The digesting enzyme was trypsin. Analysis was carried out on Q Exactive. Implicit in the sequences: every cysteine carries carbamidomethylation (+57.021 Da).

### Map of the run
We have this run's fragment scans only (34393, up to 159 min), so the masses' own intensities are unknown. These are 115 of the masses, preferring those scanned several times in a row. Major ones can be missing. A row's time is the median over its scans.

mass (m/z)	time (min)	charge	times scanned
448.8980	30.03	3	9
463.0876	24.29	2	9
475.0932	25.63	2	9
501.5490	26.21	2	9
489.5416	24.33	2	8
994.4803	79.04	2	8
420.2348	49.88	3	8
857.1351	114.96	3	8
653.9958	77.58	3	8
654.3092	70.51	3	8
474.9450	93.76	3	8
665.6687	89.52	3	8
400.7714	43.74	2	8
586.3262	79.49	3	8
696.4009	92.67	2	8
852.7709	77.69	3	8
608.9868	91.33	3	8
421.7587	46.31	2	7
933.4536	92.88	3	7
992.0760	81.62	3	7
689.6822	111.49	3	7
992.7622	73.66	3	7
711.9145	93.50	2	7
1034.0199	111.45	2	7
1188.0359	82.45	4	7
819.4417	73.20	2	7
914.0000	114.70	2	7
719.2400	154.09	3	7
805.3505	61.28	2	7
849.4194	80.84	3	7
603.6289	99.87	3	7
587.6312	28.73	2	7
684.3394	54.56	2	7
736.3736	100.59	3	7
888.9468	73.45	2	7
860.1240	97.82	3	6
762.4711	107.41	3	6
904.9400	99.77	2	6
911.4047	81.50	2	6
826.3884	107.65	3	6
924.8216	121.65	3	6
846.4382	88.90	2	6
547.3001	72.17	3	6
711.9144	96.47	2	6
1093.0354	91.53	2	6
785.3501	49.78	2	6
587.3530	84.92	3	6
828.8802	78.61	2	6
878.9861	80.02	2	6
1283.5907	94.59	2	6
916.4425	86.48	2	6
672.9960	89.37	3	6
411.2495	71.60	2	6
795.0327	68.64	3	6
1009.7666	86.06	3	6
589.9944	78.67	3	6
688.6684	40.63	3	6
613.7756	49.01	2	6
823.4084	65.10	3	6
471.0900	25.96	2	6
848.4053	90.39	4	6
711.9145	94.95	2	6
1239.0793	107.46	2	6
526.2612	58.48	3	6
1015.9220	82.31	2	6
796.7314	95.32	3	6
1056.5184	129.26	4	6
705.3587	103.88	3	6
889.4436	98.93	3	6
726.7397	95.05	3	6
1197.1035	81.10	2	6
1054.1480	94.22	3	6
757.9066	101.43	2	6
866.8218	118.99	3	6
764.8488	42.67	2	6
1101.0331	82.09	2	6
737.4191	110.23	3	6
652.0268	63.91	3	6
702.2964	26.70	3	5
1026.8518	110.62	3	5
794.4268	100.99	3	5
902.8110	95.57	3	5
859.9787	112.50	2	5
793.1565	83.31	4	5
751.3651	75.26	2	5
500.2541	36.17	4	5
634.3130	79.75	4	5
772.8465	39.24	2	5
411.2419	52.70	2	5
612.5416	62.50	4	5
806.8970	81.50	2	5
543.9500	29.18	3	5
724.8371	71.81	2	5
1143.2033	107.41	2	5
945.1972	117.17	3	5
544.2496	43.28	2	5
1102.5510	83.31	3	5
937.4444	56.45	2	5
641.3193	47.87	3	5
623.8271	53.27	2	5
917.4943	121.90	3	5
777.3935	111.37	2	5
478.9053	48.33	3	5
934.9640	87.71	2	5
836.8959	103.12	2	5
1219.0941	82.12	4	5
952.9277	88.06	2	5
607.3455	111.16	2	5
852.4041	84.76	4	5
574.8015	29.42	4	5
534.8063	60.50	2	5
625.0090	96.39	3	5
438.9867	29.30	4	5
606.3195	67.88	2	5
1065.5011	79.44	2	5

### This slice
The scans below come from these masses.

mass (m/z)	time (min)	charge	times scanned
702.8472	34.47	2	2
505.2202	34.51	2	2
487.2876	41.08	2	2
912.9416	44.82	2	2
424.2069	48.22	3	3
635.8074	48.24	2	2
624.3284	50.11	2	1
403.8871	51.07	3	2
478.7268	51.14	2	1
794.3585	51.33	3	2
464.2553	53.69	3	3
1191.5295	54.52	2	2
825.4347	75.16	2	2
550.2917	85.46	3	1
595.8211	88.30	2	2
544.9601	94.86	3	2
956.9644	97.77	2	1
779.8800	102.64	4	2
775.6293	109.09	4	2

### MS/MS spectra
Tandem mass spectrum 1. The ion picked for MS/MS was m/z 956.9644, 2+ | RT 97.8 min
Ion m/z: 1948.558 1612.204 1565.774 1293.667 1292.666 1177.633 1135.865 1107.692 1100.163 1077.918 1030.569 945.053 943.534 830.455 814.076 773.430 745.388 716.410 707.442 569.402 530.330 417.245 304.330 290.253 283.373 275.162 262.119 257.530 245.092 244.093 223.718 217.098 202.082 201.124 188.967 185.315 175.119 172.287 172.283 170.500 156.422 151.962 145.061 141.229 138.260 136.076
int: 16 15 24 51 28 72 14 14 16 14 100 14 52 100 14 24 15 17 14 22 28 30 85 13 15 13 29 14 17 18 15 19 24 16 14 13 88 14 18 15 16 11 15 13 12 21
Fragment annotation: 175.119 = y1 +R, 417.245 = y3 +LE, 530.330 = y4 +L, 716.410 = y5 +W, 773.430 = y6 +G, 830.455 = y7 +G, 943.534 = y8 +L, 1030.569 = y9 +S, 1177.633 = y10 +F, 1292.666 = y11 +D, 262.119 = b2 +FN, 245.092 = b2-17, 145.061 = int SG, 201.124 = int SL, 202.082 = int NS, 244.093 = int QD
Putative peptide: FNSGSQDFSLGGWLLER
Probability: 99%

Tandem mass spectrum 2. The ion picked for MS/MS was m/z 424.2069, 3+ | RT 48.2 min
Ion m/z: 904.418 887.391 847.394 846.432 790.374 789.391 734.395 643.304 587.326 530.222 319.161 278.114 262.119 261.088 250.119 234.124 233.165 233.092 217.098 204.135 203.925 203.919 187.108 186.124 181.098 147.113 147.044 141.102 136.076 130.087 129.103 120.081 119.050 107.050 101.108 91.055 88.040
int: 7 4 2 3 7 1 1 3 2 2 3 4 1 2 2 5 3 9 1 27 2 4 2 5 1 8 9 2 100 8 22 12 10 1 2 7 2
Fragment annotation: 147.113 = y1 +K, 204.135 = y2 +G, 319.161 = y3 +D, 846.432 = y7, 278.114 = b2 +YN, 129.103 = y1-18, 130.087 = y1-17, 186.124 = y2-18, 187.108 = y2-17, 261.088 = b2-17, 250.119 = a2, 234.124 = int NF-28, 262.119 = int NF, 530.222 = int REED, 88.040 = imm(D), 101.108 = imm(K), 120.081 = imm(F), 136.076 = imm(Y)
Putative peptide: YNFLREEDGK
Probability: 99%

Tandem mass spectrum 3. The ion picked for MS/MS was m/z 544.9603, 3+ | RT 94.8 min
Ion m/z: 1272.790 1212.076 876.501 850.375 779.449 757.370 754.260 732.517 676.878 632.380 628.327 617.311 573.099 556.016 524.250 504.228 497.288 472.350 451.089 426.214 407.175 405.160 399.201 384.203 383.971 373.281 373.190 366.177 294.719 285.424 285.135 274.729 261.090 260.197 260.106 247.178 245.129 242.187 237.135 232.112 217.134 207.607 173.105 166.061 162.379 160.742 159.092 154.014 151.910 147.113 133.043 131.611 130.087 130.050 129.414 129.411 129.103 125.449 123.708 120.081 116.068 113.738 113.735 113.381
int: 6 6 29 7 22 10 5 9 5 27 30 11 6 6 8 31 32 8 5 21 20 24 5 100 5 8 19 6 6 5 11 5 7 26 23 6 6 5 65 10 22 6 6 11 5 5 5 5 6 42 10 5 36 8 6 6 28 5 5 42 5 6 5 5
Fragment annotation: 147.113 = y1 +K, 260.197 = y2 +L, 373.281 = y3 +I, 472.350 = y4 +V, 632.380 = y5 +C, 779.449 = y6 +F, 876.501 = y7 +P, 237.135 = b2 +VH, 384.203 = b3 +F, 497.288 = b4 +L, 628.327 = b5 +M, 757.370 = b6 +E, 129.103 = y1-18, 130.087 = y1-17, 242.187 = y2-18, 217.134 = int PF-28, 232.112 = int CV-28, 245.129 = int PF, 260.106 = int CV, 261.090 = int ME, 285.135 = int HF, 373.190 = int CVI, 405.160 = int PFC, 407.175 = int FCV, 504.228 = int PFCV, 617.311 = int PFCVI, 120.081 = imm(F), 133.043 = imm(C(cam))
Putative peptide: VHFLMEPFCVILK
Probability: 99%

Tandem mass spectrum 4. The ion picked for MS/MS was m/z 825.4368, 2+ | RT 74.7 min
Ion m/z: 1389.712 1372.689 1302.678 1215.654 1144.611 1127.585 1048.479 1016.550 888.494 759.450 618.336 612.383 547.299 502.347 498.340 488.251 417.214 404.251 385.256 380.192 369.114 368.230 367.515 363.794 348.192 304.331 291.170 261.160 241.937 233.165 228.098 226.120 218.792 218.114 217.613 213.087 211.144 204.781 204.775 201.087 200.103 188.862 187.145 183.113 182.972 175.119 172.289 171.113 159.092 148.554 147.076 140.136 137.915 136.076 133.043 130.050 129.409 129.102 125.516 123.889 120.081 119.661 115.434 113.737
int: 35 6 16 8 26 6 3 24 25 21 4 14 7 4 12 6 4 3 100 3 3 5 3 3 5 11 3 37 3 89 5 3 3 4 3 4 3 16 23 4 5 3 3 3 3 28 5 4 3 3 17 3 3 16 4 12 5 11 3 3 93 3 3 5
Fragment annotation: 175.119 = y1 +R, 385.256 = y3 +PI, 498.340 = y4 +I, 612.383 = y5 +N, 759.450 = y6 +F, 888.494 = y7 +E, 1016.550 = y8 +Q, 1144.611 = y9 +Q, 1215.654 = y10 +A, 1302.678 = y11 +S, 1389.712 = y12 +S, 261.160 = b2 +FI, 348.192 = b3 +S, 368.230 = y3-17, 1127.585 = y9-17, 1372.689 = y12-17, 417.214 = b4-18, 488.251 = b5-18, 233.165 = a2, 200.103 = int AQ, 211.144 = int IP, 120.081 = imm(F)
Putative peptide: FISSAQQEFNIPIR
Probability: 99%

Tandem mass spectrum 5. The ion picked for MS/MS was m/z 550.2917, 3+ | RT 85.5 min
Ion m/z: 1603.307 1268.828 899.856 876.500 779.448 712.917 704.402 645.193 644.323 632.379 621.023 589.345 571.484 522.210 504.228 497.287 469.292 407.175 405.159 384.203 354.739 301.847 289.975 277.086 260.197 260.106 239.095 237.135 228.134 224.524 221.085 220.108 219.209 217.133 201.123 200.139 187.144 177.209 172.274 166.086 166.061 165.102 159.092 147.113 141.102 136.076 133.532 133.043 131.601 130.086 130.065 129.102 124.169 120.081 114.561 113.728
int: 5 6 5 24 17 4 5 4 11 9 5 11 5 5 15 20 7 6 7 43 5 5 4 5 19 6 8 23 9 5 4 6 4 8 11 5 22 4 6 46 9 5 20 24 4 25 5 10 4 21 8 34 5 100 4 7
Against scan 3, the neutral mass is about 15.99 Da heavier. The peaks in common include scan 3's b2, b3, b4, y1, y2, y5, y6 and y7. Moved by the same mass: scan 3's b5 to 644.323.
Fragment annotation: 147.113 = y1 +K, 260.197 = y2 +L, 187.144 = y3^2+ +I, 632.379 = y5 +CV, 779.448 = y6 +F, 876.500 = y7 +P, 237.135 = b2 +VH, 384.203 = b3 +F, 497.287 = b4 +L, 644.323 = b5 +M[Oxidation], 129.102 = y1-18, 130.086 = y1-17, 469.292 = a4, 260.106 = int CV, 277.086 = int M[Oxidation]E, 405.159 = int PFC, 407.175 = int FCV, 504.228 = int PFCV, 120.081 = imm(F), 133.043 = imm(C(cam))
Putative peptide: VHFLM[Oxidation]EPFCVILK
Probability: 99%

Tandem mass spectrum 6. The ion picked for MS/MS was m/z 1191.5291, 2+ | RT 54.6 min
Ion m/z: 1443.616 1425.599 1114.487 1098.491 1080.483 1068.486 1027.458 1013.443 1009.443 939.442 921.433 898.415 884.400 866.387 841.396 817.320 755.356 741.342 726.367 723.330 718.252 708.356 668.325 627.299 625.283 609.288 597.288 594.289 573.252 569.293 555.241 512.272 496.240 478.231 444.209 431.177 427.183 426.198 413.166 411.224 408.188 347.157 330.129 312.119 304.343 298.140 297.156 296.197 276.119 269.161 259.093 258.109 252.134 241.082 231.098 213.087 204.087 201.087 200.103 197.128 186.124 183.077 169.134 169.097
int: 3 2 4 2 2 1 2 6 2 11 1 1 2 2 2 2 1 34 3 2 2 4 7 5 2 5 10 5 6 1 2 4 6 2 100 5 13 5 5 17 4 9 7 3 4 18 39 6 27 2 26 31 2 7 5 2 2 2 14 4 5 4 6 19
Fragment annotation: 276.119 = y2 +QE, 347.157 = y3 +A, 444.209 = y4 +P, 573.252 = y5 +E, 741.342 = y7 +PA, 939.442 = y9 +PT, 1068.486 = y10 +E, 201.087 = b2 +EA, 330.129 = b3 +E, 431.177 = b4 +T, 627.299 = b6 +PV, 726.367 = b7 +V, 841.396 = b8 +N[Deamidated], 898.415 = b9 +G, 1027.458 = b10 +E, 1098.491 = b11 +A, 1443.616 = b14 +SEE, 258.109 = y2-18, 259.093 = y2-17, 426.198 = y4-18, 427.183 = y4-17, 555.241 = y5-18, 723.330 = y7-18, 921.433 = y9-18, 183.077 = b2-18, 312.119 = b3-18, 413.166 = b4-18, 609.288 = b6-18, 708.356 = b7-18, 1009.443 = b10-18, 1080.483 = b11-18, 1425.599 = b14-18, 169.097 = int PA, 169.134 = int PV-28, 197.128 = int PV, 200.103 = int AQ, 213.087 = int ET-18, 231.098 = int ET, 296.197 = int PVV, 297.156 = int PAQ, 298.140 = int PAE, 411.224 = int PVVN[Deamidated], 496.240 = int PTPAE, 594.289 = int PAEPAQ, 597.288 = int PVVN[Deamidated]GE
Putative peptide: EAETPVVN[Deamidated]GEASEEPTPAEPAQE
Probability: 99%

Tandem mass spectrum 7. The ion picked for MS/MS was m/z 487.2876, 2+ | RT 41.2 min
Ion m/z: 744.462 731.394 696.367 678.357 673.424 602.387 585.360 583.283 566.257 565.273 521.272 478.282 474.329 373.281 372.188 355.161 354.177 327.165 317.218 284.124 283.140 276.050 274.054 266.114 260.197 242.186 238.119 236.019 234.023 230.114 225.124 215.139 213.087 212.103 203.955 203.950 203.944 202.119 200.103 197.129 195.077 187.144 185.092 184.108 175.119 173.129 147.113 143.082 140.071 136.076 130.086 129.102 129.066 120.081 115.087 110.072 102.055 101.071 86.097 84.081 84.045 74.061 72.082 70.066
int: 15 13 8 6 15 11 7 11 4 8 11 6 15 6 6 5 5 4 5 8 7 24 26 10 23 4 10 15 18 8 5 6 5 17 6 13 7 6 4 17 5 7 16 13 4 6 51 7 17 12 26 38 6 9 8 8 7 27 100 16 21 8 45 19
Fragment annotation: 147.113 = y1 +K, 260.197 = y2 +L, 373.281 = y3 +I, 474.329 = y4 +T, 602.387 = y5 +Q, 673.424 = y6 +A, 744.462 = y7 +A, 230.114 = b2 +QT, 372.188 = b4 +AA, 129.102 = y1-18, 130.086 = y1-17, 242.186 = y2-18, 585.360 = y5-17, 212.103 = b2-18, 213.087 = b2-17, 283.140 = b3-18, 284.124 = b3-17, 354.177 = b4-18, 355.161 = b4-17, 583.283 = b6-18, 696.367 = b7-18, 101.071 = a1, 202.119 = a2, 478.282 = parent-18^2+, 115.087 = int AA-28, 143.082 = int AA, 187.144 = int TI-28, 197.129 = int TI-18, 200.103 = int AQ, 215.139 = int TI, 74.061 = imm(T), 84.045 = imm(Q-17), 84.081 = imm(K-17), 86.097 = imm(L/I)
Putative peptide: QTAAQTILK
Probability: 99%

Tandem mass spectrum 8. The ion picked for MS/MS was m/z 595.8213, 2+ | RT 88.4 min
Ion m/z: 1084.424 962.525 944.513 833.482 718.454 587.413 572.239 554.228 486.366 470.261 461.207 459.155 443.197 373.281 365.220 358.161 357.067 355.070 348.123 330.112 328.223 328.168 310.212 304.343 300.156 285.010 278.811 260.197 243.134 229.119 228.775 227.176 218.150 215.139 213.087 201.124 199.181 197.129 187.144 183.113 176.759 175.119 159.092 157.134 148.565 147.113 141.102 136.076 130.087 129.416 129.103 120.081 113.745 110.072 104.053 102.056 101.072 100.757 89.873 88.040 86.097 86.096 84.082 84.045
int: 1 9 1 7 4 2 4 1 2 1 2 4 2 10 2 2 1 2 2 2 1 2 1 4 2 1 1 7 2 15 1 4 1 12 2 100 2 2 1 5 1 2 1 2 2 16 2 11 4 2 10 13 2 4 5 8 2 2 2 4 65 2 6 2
Fragment annotation: 147.113 = y1 +K, 260.197 = y2 +L, 373.281 = y3 +L, 486.366 = y4 +I, 587.413 = y5 +T, 718.454 = y6 +M, 833.482 = y7 +D, 962.525 = y8 +E, 229.119 = b2 +DL, 358.161 = b3 +E, 129.103 = y1-18, 130.087 = y1-17, 944.513 = y8-18, 88.040 = a1, 201.124 = a2, 187.144 = int TI-28, 197.129 = int TI-18, 199.181 = int IL-28, 215.139 = int TI, 227.176 = int IL, 243.134 = int LE, 310.212 = int TIL-18, 328.223 = int TIL, 330.112 = int DMT-18, 348.123 = int DMT, 461.207 = int DMTI, 84.045 = imm(E-18), 84.082 = imm(K-17), 86.096 = imm(L/I), 102.056 = imm(E), 104.053 = imm(M)
Putative peptide: DLEDMTILLK
Probability: 99%

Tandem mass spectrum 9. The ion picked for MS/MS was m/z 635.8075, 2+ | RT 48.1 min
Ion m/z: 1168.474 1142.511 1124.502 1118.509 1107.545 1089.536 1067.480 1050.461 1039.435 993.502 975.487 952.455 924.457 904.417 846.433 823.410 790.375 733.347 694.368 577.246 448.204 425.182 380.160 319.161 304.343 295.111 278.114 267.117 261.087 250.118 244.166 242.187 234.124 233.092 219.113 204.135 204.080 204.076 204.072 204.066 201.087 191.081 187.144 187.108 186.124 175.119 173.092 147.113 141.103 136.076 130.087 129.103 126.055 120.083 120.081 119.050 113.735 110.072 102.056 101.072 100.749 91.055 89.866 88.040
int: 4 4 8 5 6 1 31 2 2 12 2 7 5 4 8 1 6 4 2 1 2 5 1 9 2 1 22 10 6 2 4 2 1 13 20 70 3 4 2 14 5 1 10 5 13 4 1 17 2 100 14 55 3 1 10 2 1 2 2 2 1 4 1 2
Same neutral mass as scan 2, at another charge and at about the same time. Recurring here: scan 2's b2, y1, y2, y3 and y7.
Fragment annotation: 147.113 = y1 +K, 204.135 = y2 +G, 319.161 = y3 +D, 448.204 = y4 +E, 577.246 = y5 +E, 733.347 = y6 +R, 846.433 = y7 +L, 993.502 = y8 +F, 1107.545 = y9 +N, 278.114 = b2 +YN, 425.182 = b3 +F, 694.368 = b5 +LR, 823.410 = b6 +E, 952.455 = b7 +E, 1067.480 = b8 +D, 1124.502 = b9 +G, 129.103 = y1-18, 130.087 = y1-17, 186.124 = y2-18, 187.108 = y2-17, 975.487 = y8-18, 1089.536 = y9-18, 261.087 = b2-17, 1050.461 = b8-17, 250.118 = a2, 924.457 = a7, 88.040 = imm(D), 102.056 = imm(E), 120.081 = imm(F), 136.076 = imm(Y)
Putative peptide: YNFLREEDGK
Probability: 99%

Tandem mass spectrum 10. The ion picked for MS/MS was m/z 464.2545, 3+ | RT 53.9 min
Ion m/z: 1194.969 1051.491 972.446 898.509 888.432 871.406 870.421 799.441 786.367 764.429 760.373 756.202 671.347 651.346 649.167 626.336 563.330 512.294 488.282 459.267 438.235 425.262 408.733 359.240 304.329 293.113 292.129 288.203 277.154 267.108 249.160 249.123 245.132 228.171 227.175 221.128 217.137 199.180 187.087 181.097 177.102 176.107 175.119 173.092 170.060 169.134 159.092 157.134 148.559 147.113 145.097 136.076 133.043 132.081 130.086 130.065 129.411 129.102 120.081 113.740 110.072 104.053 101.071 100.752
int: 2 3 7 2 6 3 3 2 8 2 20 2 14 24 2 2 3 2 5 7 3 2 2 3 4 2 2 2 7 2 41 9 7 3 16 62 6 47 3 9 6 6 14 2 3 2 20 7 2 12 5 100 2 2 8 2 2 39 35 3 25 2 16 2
Fragment annotation: 147.113 = y1 +K, 176.107 = y3^2+ +GF, 438.235 = y4 +S, 760.373 = y8, 888.432 = y9 +Q, 1051.491 = y10 +Y, 227.175 = b2 +LL, 129.102 = y1-18, 130.086 = y1-17, 277.154 = y2-17, 870.421 = y9-18, 871.406 = y9-17, 199.180 = a2, 292.129 = int YQ, 101.071 = imm(Q), 110.072 = imm(H), 120.081 = imm(F), 136.076 = imm(Y)
Putative peptide: LLIYQGGHASGFK
Probability: 99%

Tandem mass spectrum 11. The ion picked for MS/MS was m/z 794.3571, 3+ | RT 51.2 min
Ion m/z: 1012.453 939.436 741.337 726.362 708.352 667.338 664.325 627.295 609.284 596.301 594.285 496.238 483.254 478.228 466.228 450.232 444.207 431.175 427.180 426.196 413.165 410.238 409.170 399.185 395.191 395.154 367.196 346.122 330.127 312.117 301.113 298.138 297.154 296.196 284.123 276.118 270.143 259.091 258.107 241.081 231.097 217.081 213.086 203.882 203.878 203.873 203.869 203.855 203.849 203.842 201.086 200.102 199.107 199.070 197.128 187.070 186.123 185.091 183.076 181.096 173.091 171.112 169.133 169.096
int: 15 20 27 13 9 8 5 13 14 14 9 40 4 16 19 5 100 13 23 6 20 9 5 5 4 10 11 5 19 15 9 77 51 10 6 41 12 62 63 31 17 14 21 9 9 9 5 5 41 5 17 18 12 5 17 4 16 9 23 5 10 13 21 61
Compared with scan 6, this peptide measures about 0.99 Da lighter. The peaks in common include that scan's b3, b4, b6, b7, y2, y4, y7 and y9.
Fragment annotation: 276.118 = y2 +QE, 444.207 = y4 +PA, 741.337 = y7 +PAE, 939.436 = y9 +PT, 201.086 = b2 +EA, 330.127 = b3 +E, 431.175 = b4 +T, 627.295 = b6 +PV, 726.362 = b7 +V, 258.107 = y2-18, 259.091 = y2-17, 426.196 = y4-18, 427.180 = y4-17, 183.076 = b2-18, 312.117 = b3-18, 413.165 = b4-18, 609.284 = b6-18, 708.352 = b7-18, 173.091 = a2, 169.096 = int PA, 169.133 = int PV-28, 171.112 = int TP-28, 181.096 = int TP-18, 187.070 = int GE, 197.128 = int PV, 199.070 = int SE-18, 199.107 = int TP, 200.102 = int AQ, 213.086 = int ET-18, 217.081 = int SE, 231.097 = int ET, 270.143 = int TPA, 296.196 = int PVV, 297.154 = int PAQ, 298.138 = int PAE, 301.113 = int NGE, 346.122 = int SEE, 367.196 = int PTPA, 395.191 = int PAEP, 399.185 = int AETP, 410.238 = int PVVN, 466.228 = int PAEPA, 496.238 = int PTPAE, 594.285 = int PAEPAQ, 596.301 = int PVVNGE
Putative peptide: EAETPVVNGEASEEPTPAEPAQE
Probability: 90%

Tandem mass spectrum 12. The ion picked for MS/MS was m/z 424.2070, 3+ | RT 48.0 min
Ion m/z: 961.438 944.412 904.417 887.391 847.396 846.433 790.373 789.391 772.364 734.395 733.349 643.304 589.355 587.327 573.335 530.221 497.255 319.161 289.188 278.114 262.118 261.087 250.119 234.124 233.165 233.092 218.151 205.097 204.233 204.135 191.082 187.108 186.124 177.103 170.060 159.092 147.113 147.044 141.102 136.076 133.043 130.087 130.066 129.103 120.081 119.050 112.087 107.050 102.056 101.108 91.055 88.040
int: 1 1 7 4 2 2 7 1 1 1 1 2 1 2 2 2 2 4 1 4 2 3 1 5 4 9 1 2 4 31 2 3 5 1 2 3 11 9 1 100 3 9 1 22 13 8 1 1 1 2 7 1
The same precursor as scan 2 and at about the same time. The peaks in common include scan 2's b2, y1, y2, y3 and y7.
Fragment annotation: 147.113 = y1 +K, 204.135 = y2 +G, 319.161 = y3 +D, 733.349 = y6 +REE, 846.433 = y7 +L, 497.255 = y8^2+ +F, 278.114 = b2 +YN, 129.103 = y1-18, 130.087 = y1-17, 186.124 = y2-18, 187.108 = y2-17, 261.087 = b2-17, 250.119 = a2, 234.124 = int NF-28, 262.118 = int NF, 530.221 = int REED, 88.040 = imm(D), 101.108 = imm(K), 102.056 = imm(E), 112.087 = imm(R-17), 120.081 = imm(F), 136.076 = imm(Y)
Putative peptide: YNFLREEDGK
Probability: 99%

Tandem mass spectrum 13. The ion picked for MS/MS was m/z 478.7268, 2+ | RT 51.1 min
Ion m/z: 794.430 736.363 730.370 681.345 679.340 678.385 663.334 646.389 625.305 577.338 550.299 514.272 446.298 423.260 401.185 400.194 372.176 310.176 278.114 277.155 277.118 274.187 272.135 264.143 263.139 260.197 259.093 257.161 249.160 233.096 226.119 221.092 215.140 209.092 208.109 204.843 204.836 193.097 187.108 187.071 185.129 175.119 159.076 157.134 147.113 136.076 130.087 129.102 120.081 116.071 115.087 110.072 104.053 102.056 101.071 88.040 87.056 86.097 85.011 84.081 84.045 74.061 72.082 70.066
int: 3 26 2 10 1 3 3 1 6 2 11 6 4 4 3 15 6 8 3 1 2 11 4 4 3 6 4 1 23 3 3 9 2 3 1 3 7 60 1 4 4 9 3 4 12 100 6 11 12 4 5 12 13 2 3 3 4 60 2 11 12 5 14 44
Fragment annotation: 175.119 = y1 +R, 274.187 = y2 +V, 550.299 = y4 +FE, 679.340 = y5 +E, 736.363 = y6 +G, 221.092 = b2 +GY, 278.114 = b3 +G, 257.161 = y2-17, 193.097 = a2, 159.076 = int GE-28, 187.071 = int GE, 277.118 = int EF, 72.082 = imm(V), 84.045 = imm(E-18), 102.056 = imm(E), 120.081 = imm(F), 136.076 = imm(Y)
Putative peptide: GYGEFEVR
Probability: 95%

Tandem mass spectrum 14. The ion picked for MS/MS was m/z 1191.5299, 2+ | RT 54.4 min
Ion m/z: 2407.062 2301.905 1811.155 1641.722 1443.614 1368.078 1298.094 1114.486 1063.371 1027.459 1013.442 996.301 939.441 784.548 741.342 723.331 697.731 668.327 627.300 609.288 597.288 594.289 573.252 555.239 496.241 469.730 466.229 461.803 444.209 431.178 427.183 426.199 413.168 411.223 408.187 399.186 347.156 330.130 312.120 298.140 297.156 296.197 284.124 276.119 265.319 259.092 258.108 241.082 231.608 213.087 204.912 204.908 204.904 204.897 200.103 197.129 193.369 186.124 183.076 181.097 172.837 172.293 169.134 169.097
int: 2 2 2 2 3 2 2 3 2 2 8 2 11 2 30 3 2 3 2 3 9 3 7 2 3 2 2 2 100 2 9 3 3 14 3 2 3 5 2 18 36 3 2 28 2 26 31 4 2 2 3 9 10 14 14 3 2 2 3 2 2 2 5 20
The same precursor as scan 6 and at about the same time. Shared peaks include that scan's b10, b14, y2, y3, y4, y5, y7 and y9.
Fragment annotation: 276.119 = y2 +QE, 347.156 = y3 +A, 444.209 = y4 +P, 573.252 = y5 +E, 741.342 = y7 +PA, 939.441 = y9 +PT, 330.130 = b3 +EAE, 431.178 = b4 +T, 627.300 = b6 +PV, 1027.459 = b10, 1443.614 = b14, 1641.722 = b16 +PT, 258.108 = y2-18, 259.092 = y2-17, 426.199 = y4-18, 427.183 = y4-17, 555.239 = y5-18, 723.331 = y7-18, 183.076 = b2-18, 312.120 = b3-18, 413.168 = b4-18, 609.288 = b6-18, 169.097 = int PA, 169.134 = int PV-28, 197.129 = int PV, 200.103 = int AQ, 296.197 = int PVV, 297.156 = int PAQ, 298.140 = int PAE, 399.186 = int AETP, 411.223 = int PVVN[Deamidated], 466.229 = int PAEPA, 496.241 = int PTPAE, 594.289 = int PAEPAQ, 597.288 = int PVVN[Deamidated]GE
Putative peptide: EAETPVVN[Deamidated]GEASEEPTPAEPAQE
Probability: 85%

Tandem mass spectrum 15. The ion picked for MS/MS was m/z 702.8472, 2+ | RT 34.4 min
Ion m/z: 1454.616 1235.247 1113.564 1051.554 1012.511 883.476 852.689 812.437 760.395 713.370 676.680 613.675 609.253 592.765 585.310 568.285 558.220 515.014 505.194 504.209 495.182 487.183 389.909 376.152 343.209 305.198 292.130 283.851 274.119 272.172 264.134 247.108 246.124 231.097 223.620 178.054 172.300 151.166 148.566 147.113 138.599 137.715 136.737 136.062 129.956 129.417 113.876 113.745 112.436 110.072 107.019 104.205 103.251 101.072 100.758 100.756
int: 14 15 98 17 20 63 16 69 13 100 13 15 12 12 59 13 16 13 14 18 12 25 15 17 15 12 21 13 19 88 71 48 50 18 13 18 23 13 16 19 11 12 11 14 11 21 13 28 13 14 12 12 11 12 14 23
Fragment annotation: 272.172 = y2 +PR, 343.209 = y3 +A, 585.310 = y5 +NQ, 713.370 = y6 +Q, 812.437 = y7 +V, 883.476 = y8 +A, 1012.511 = y9 +E, 1113.564 = y10 +T, 292.130 = b2 +QY, 568.285 = y5-17, 274.119 = b2-18, 376.152 = b3-17, 504.209 = b4-18, 505.194 = b4-17, 101.072 = a1, 264.134 = a2, 231.097 = int TE
Putative peptide: QYTEAVQNQAPR
Probability: 99%

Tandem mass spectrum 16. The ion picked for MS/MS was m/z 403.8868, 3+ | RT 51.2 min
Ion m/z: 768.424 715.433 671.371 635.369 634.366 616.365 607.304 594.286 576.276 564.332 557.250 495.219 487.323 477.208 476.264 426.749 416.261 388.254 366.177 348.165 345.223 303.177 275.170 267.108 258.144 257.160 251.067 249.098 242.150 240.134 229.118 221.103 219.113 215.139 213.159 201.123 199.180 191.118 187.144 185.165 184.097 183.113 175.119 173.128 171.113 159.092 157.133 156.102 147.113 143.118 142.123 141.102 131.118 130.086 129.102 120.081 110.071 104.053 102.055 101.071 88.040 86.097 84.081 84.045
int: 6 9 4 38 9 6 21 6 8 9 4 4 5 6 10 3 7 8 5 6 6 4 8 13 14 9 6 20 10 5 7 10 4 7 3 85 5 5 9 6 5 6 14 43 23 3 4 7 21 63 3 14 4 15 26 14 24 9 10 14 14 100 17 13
Fragment annotation: 147.113 = y1 +K, 275.170 = y2 +Q, 388.254 = y3 +L, 487.323 = y4 +V, 616.365 = y5 +E, 715.433 = y6 +V, 426.749 = y7^2+ +H, 229.118 = b2 +DL, 495.219 = b4 +EH, 594.286 = b5 +V, 129.102 = y1-18, 130.086 = y1-17, 257.160 = y2-18, 258.144 = y2-17, 477.208 = b4-18, 576.276 = b5-18, 88.040 = a1, 201.123 = a2, 348.165 = int EHV-18, 366.177 = int EHV, 84.045 = imm(E-18), 84.081 = imm(K-17), 86.097 = imm(L/I), 101.071 = imm(Q), 102.055 = imm(E), 110.071 = imm(H)
Putative peptide: DLEHVEVLQK
Probability: 99%

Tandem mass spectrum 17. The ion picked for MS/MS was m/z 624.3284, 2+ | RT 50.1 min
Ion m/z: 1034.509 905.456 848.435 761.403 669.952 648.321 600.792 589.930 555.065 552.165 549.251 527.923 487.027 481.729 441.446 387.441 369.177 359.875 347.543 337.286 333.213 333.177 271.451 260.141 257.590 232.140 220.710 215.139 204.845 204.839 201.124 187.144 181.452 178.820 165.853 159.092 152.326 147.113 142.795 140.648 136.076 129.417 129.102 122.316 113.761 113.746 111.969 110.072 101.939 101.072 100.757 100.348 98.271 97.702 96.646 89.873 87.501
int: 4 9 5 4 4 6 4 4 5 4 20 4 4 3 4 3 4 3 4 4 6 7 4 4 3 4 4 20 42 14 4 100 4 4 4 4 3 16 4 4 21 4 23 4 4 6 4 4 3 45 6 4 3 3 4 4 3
Fragment annotation: 147.113 = y1 +K, 333.177 = y3 +AD, 549.251 = y5 +SE, 648.321 = y6 +V, 761.403 = y7 +L, 848.435 = y8 +S, 905.456 = y9 +G, 215.139 = b2 +TL, 129.102 = y1-18, 187.144 = a2, 101.072 = imm(Q)
Putative peptide: TLQGSLVSEADK
Probability: 99%

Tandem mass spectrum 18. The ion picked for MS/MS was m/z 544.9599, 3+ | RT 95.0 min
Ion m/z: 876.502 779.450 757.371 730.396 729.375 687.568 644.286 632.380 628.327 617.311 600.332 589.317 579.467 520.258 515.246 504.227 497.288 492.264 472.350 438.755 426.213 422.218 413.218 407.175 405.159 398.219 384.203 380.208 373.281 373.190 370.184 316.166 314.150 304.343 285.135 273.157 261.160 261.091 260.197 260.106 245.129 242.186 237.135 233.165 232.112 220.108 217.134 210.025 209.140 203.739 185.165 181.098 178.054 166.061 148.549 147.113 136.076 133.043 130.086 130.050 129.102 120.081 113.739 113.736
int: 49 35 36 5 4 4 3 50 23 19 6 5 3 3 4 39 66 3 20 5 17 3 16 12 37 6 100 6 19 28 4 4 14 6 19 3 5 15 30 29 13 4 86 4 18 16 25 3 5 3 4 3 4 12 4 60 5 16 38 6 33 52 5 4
The same precursor as scan 3 and at about the same time. Shared peaks include that scan's b6, y1, y2, y3, y4, y5, y6 and y7.
Fragment annotation: 147.113 = y1 +K, 260.197 = y2 +L, 373.281 = y3 +I, 472.350 = y4 +V, 632.380 = y5 +C, 779.450 = y6 +F, 876.502 = y7 +P, 438.755 = y7^2+, 237.135 = b2 +VH, 384.203 = b3 +F, 497.288 = b4 +L, 628.327 = b5 +M, 757.371 = b6 +E, 129.102 = y1-18, 130.086 = y1-17, 242.186 = y2-18, 370.184 = b6-18^2+, 209.140 = a2, 600.332 = a5, 729.375 = a6, 217.134 = int PF-28, 232.112 = int CV-28, 233.165 = int FL-28, 245.129 = int PF, 260.106 = int CV, 261.091 = int ME, 261.160 = int FL, 285.135 = int HF, 373.190 = int CVI, 398.219 = int HFL, 405.159 = int PFC, 407.175 = int FCV, 504.227 = int PFCV, 520.258 = int FCVI, 617.311 = int PFCVI, 730.396 = int PFCVIL, 120.081 = imm(F), 133.043 = imm(C(cam))
Putative peptide: VHFLMEPFCVILK
Probability: 99%

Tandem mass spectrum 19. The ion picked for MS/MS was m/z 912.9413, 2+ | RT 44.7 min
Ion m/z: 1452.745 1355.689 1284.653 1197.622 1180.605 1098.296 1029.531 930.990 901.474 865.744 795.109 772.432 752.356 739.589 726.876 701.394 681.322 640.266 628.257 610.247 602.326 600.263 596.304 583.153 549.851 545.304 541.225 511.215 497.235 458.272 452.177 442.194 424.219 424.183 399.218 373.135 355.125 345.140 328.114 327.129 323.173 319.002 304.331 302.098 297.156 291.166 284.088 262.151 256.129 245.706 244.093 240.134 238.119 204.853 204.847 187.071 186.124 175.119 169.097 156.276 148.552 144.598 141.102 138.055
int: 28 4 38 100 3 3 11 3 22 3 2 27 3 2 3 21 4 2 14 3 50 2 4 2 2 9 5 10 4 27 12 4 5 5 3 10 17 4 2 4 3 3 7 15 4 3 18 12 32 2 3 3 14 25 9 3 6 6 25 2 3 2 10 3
Fragment annotation: 175.119 = y1 +R, 262.151 = y2 +S, 458.272 = y4 +PV, 545.304 = y5 +S, 602.326 = y6 +G, 701.394 = y7 +V, 772.432 = y8 +A, 901.474 = y9 +E, 1029.531 = y10 +Q, 1197.622 = y12 +PA, 1284.653 = y13 +S, 1355.689 = y14 +A, 1452.745 = y15 +P, 726.876 = y15^2+, 187.071 = b2 +EG, 302.098 = b3 +D, 373.135 = b4 +A, 541.225 = b6 +PA, 628.257 = b7 +S, 1180.605 = y12-17, 284.088 = b3-18, 355.125 = b4-18, 452.177 = b5-18, 610.247 = b7-18, 345.140 = a4, 600.263 = a7, 141.102 = int AP-28, 169.097 = int AP, 238.119 = int PAS-18, 240.134 = int APA, 244.093 = int GDA, 256.129 = int PAS, 297.156 = int PAQ, 424.219 = int PASPA, 497.235 = int PAQEA, 596.304 = int PAQEAV
Putative peptide: EGDAPASPAQEAVGSPVSR
Probability: 75%

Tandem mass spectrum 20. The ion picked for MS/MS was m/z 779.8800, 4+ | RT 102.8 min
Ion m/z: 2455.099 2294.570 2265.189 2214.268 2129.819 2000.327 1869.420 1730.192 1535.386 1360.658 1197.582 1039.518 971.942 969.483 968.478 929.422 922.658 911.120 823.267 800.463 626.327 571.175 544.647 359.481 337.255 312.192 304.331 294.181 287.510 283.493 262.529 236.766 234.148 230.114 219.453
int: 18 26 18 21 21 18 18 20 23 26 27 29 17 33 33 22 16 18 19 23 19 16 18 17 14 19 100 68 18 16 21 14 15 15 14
Fragment annotation: 626.327 = y5, 968.478 = y9, 1039.518 = y10 +A, 1197.582 = y12 +SA, 1360.658 = y13 +Y, 929.422 = b8, 969.483 = y9 13C
Putative peptide: VSM[Oxidation]DLMHVTDWLPTLYSAAGGDIHDLNK via the M+1 peak
Probability: 25%
Competing matches: VSMDLM[Oxidation]HVTDWLPTLYSAAGGDIHDLNK via the M+1 peak - 25%
The doubt is over which residue is modified.

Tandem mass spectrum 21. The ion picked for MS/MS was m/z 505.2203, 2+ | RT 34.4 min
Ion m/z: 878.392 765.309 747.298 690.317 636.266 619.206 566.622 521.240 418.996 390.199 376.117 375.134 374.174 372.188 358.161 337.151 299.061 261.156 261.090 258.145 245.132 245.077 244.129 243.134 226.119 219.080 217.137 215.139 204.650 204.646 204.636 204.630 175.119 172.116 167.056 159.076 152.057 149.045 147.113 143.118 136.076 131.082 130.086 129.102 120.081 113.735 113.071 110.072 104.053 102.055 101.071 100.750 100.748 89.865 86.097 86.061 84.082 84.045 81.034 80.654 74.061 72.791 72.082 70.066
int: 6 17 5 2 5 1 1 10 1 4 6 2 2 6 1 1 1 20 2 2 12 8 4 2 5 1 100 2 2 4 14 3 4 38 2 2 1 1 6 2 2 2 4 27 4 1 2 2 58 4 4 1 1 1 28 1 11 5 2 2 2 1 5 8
Fragment annotation: 147.113 = y1 +K, 261.156 = y2 +N, 390.199 = y3 +E, 521.240 = y4 +M, 636.266 = y5 +D, 765.309 = y6 +E, 878.392 = y7 +I, 245.132 = b2 +MI, 374.174 = b3 +E, 129.102 = y1-18, 130.086 = y1-17, 244.129 = y2-17, 372.188 = y3-18, 747.298 = y6-18, 217.137 = a2, 215.139 = int IE-28, 243.134 = int IE, 245.077 = int ED, 261.090 = int ME, 358.161 = int IED, 375.134 = int MEN, 376.117 = int EDM, 84.045 = imm(E-18), 84.082 = imm(K-17), 86.097 = imm(L/I), 102.055 = imm(E), 104.053 = imm(M)
Putative peptide: MIEDMENK
Probability: 99%

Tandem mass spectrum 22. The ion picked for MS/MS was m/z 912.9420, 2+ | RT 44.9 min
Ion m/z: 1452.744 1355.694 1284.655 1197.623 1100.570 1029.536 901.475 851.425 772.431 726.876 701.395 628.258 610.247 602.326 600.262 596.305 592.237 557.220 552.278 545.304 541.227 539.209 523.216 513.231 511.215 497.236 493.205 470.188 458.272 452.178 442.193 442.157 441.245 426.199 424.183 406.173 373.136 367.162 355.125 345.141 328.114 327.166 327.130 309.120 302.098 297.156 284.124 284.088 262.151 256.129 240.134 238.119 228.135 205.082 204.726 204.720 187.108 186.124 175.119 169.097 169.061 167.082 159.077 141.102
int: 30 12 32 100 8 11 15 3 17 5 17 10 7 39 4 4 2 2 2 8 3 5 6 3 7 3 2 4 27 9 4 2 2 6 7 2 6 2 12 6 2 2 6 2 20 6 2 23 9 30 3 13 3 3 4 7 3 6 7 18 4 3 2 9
Fragment annotation: 175.119 = y1 +R, 262.151 = y2 +S, 458.272 = y4 +PV, 545.304 = y5 +S, 602.326 = y6 +G, 701.395 = y7 +V, 772.431 = y8 +A, 901.475 = y9 +E, 1029.536 = y10 +Q, 1100.570 = y11 +A, 1197.623 = y12 +P, 1284.655 = y13 +S, 1355.694 = y14 +A, 1452.744 = y15 +P, 726.876 = y15^2+, 302.098 = b3 +EGD, 373.136 = b4 +A, 470.188 = b5 +P, 541.227 = b6 +A, 628.258 = b7 +S, 441.245 = y4-17, 169.061 = b2-18, 284.088 = b3-18, 355.125 = b4-18, 452.178 = b5-18, 523.216 = b6-18, 610.247 = b7-18, 159.077 = a2, 345.141 = a4, 442.193 = a5, 513.231 = a6, 600.262 = a7, 141.102 = int AP-28, 169.097 = int AP, 187.108 = int VS, 228.135 = int AVG, 238.119 = int PAS-18, 240.134 = int APA, 256.129 = int PAS, 284.124 = int DAP, 297.156 = int PAQ, 327.166 = int APAS, 426.199 = int PAQE, 497.236 = int PAQEA, 552.278 = int PASPAQ, 596.305 = int PAQEAV
Putative peptide: EGDAPASPAQEAVGSPVSR
Probability: 75%

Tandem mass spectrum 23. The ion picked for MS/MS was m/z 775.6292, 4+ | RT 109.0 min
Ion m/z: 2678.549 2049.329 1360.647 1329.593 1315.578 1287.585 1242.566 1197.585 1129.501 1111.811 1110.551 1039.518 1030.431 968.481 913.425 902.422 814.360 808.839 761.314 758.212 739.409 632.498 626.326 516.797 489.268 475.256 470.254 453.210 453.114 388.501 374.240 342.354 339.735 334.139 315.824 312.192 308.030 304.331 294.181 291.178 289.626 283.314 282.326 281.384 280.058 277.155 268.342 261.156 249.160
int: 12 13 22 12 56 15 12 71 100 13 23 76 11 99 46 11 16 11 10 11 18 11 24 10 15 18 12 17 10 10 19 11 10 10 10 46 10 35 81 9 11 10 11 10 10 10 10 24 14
Fragment annotation: 261.156 = y2 +NK, 374.240 = y3 +L, 489.268 = y4 +D, 626.326 = y5 +H, 739.409 = y6 +I, 968.481 = y9 +GGD, 1039.518 = y10 +A, 1110.551 = y11 +A, 1197.585 = y12 +S, 1360.647 = y13 +Y, 814.360 = b7, 913.425 = b8 +V, 1129.501 = b10 +TD, 1315.578 = b11 +W, 1287.585 = a11, 249.160 = int LY-28, 277.155 = int LY, 294.181 = int LPT-18, 312.192 = int LPT, 453.210 = int HVTD, 475.256 = int PTLY
Putative peptide: VSMDLMHVTDWLPTLYSAAGGDIHDLNK
Probability: 99%

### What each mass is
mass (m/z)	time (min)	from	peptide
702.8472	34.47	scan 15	QYTEAVQNQAPR
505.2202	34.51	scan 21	MIEDMENK
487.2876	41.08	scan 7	QTAAQTILK
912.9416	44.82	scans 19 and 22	EGDAPASPAQEAVGSPVSR (uncertain)
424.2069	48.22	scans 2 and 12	YNFLREEDGK
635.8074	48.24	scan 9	YNFLREEDGK
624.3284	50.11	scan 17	TLQGSLVSEADK
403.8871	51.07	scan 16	DLEHVEVLQK
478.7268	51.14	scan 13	GYGEFEVR
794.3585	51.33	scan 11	EAETPVVNGEASEEPTPAEPAQE
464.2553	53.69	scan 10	LLIYQGGHASGFK
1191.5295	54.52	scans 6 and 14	EAETPVVN[Deamidated]GEASEEPTPAEPAQE
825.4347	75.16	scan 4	FISSAQQEFNIPIR
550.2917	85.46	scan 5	VHFLM[Oxidation]EPFCVILK
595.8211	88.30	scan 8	DLEDMTILLK
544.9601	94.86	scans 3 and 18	VHFLMEPFCVILK
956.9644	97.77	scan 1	FNSGSQDFSLGGWLLER
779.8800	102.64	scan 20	VSM[Oxidation]DLMHVTDWLPTLYSAAGGDIHDLNK via the M+1 peak (only a guess)
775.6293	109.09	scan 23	VSMDLMHVTDWLPTLYSAAGGDIHDLNK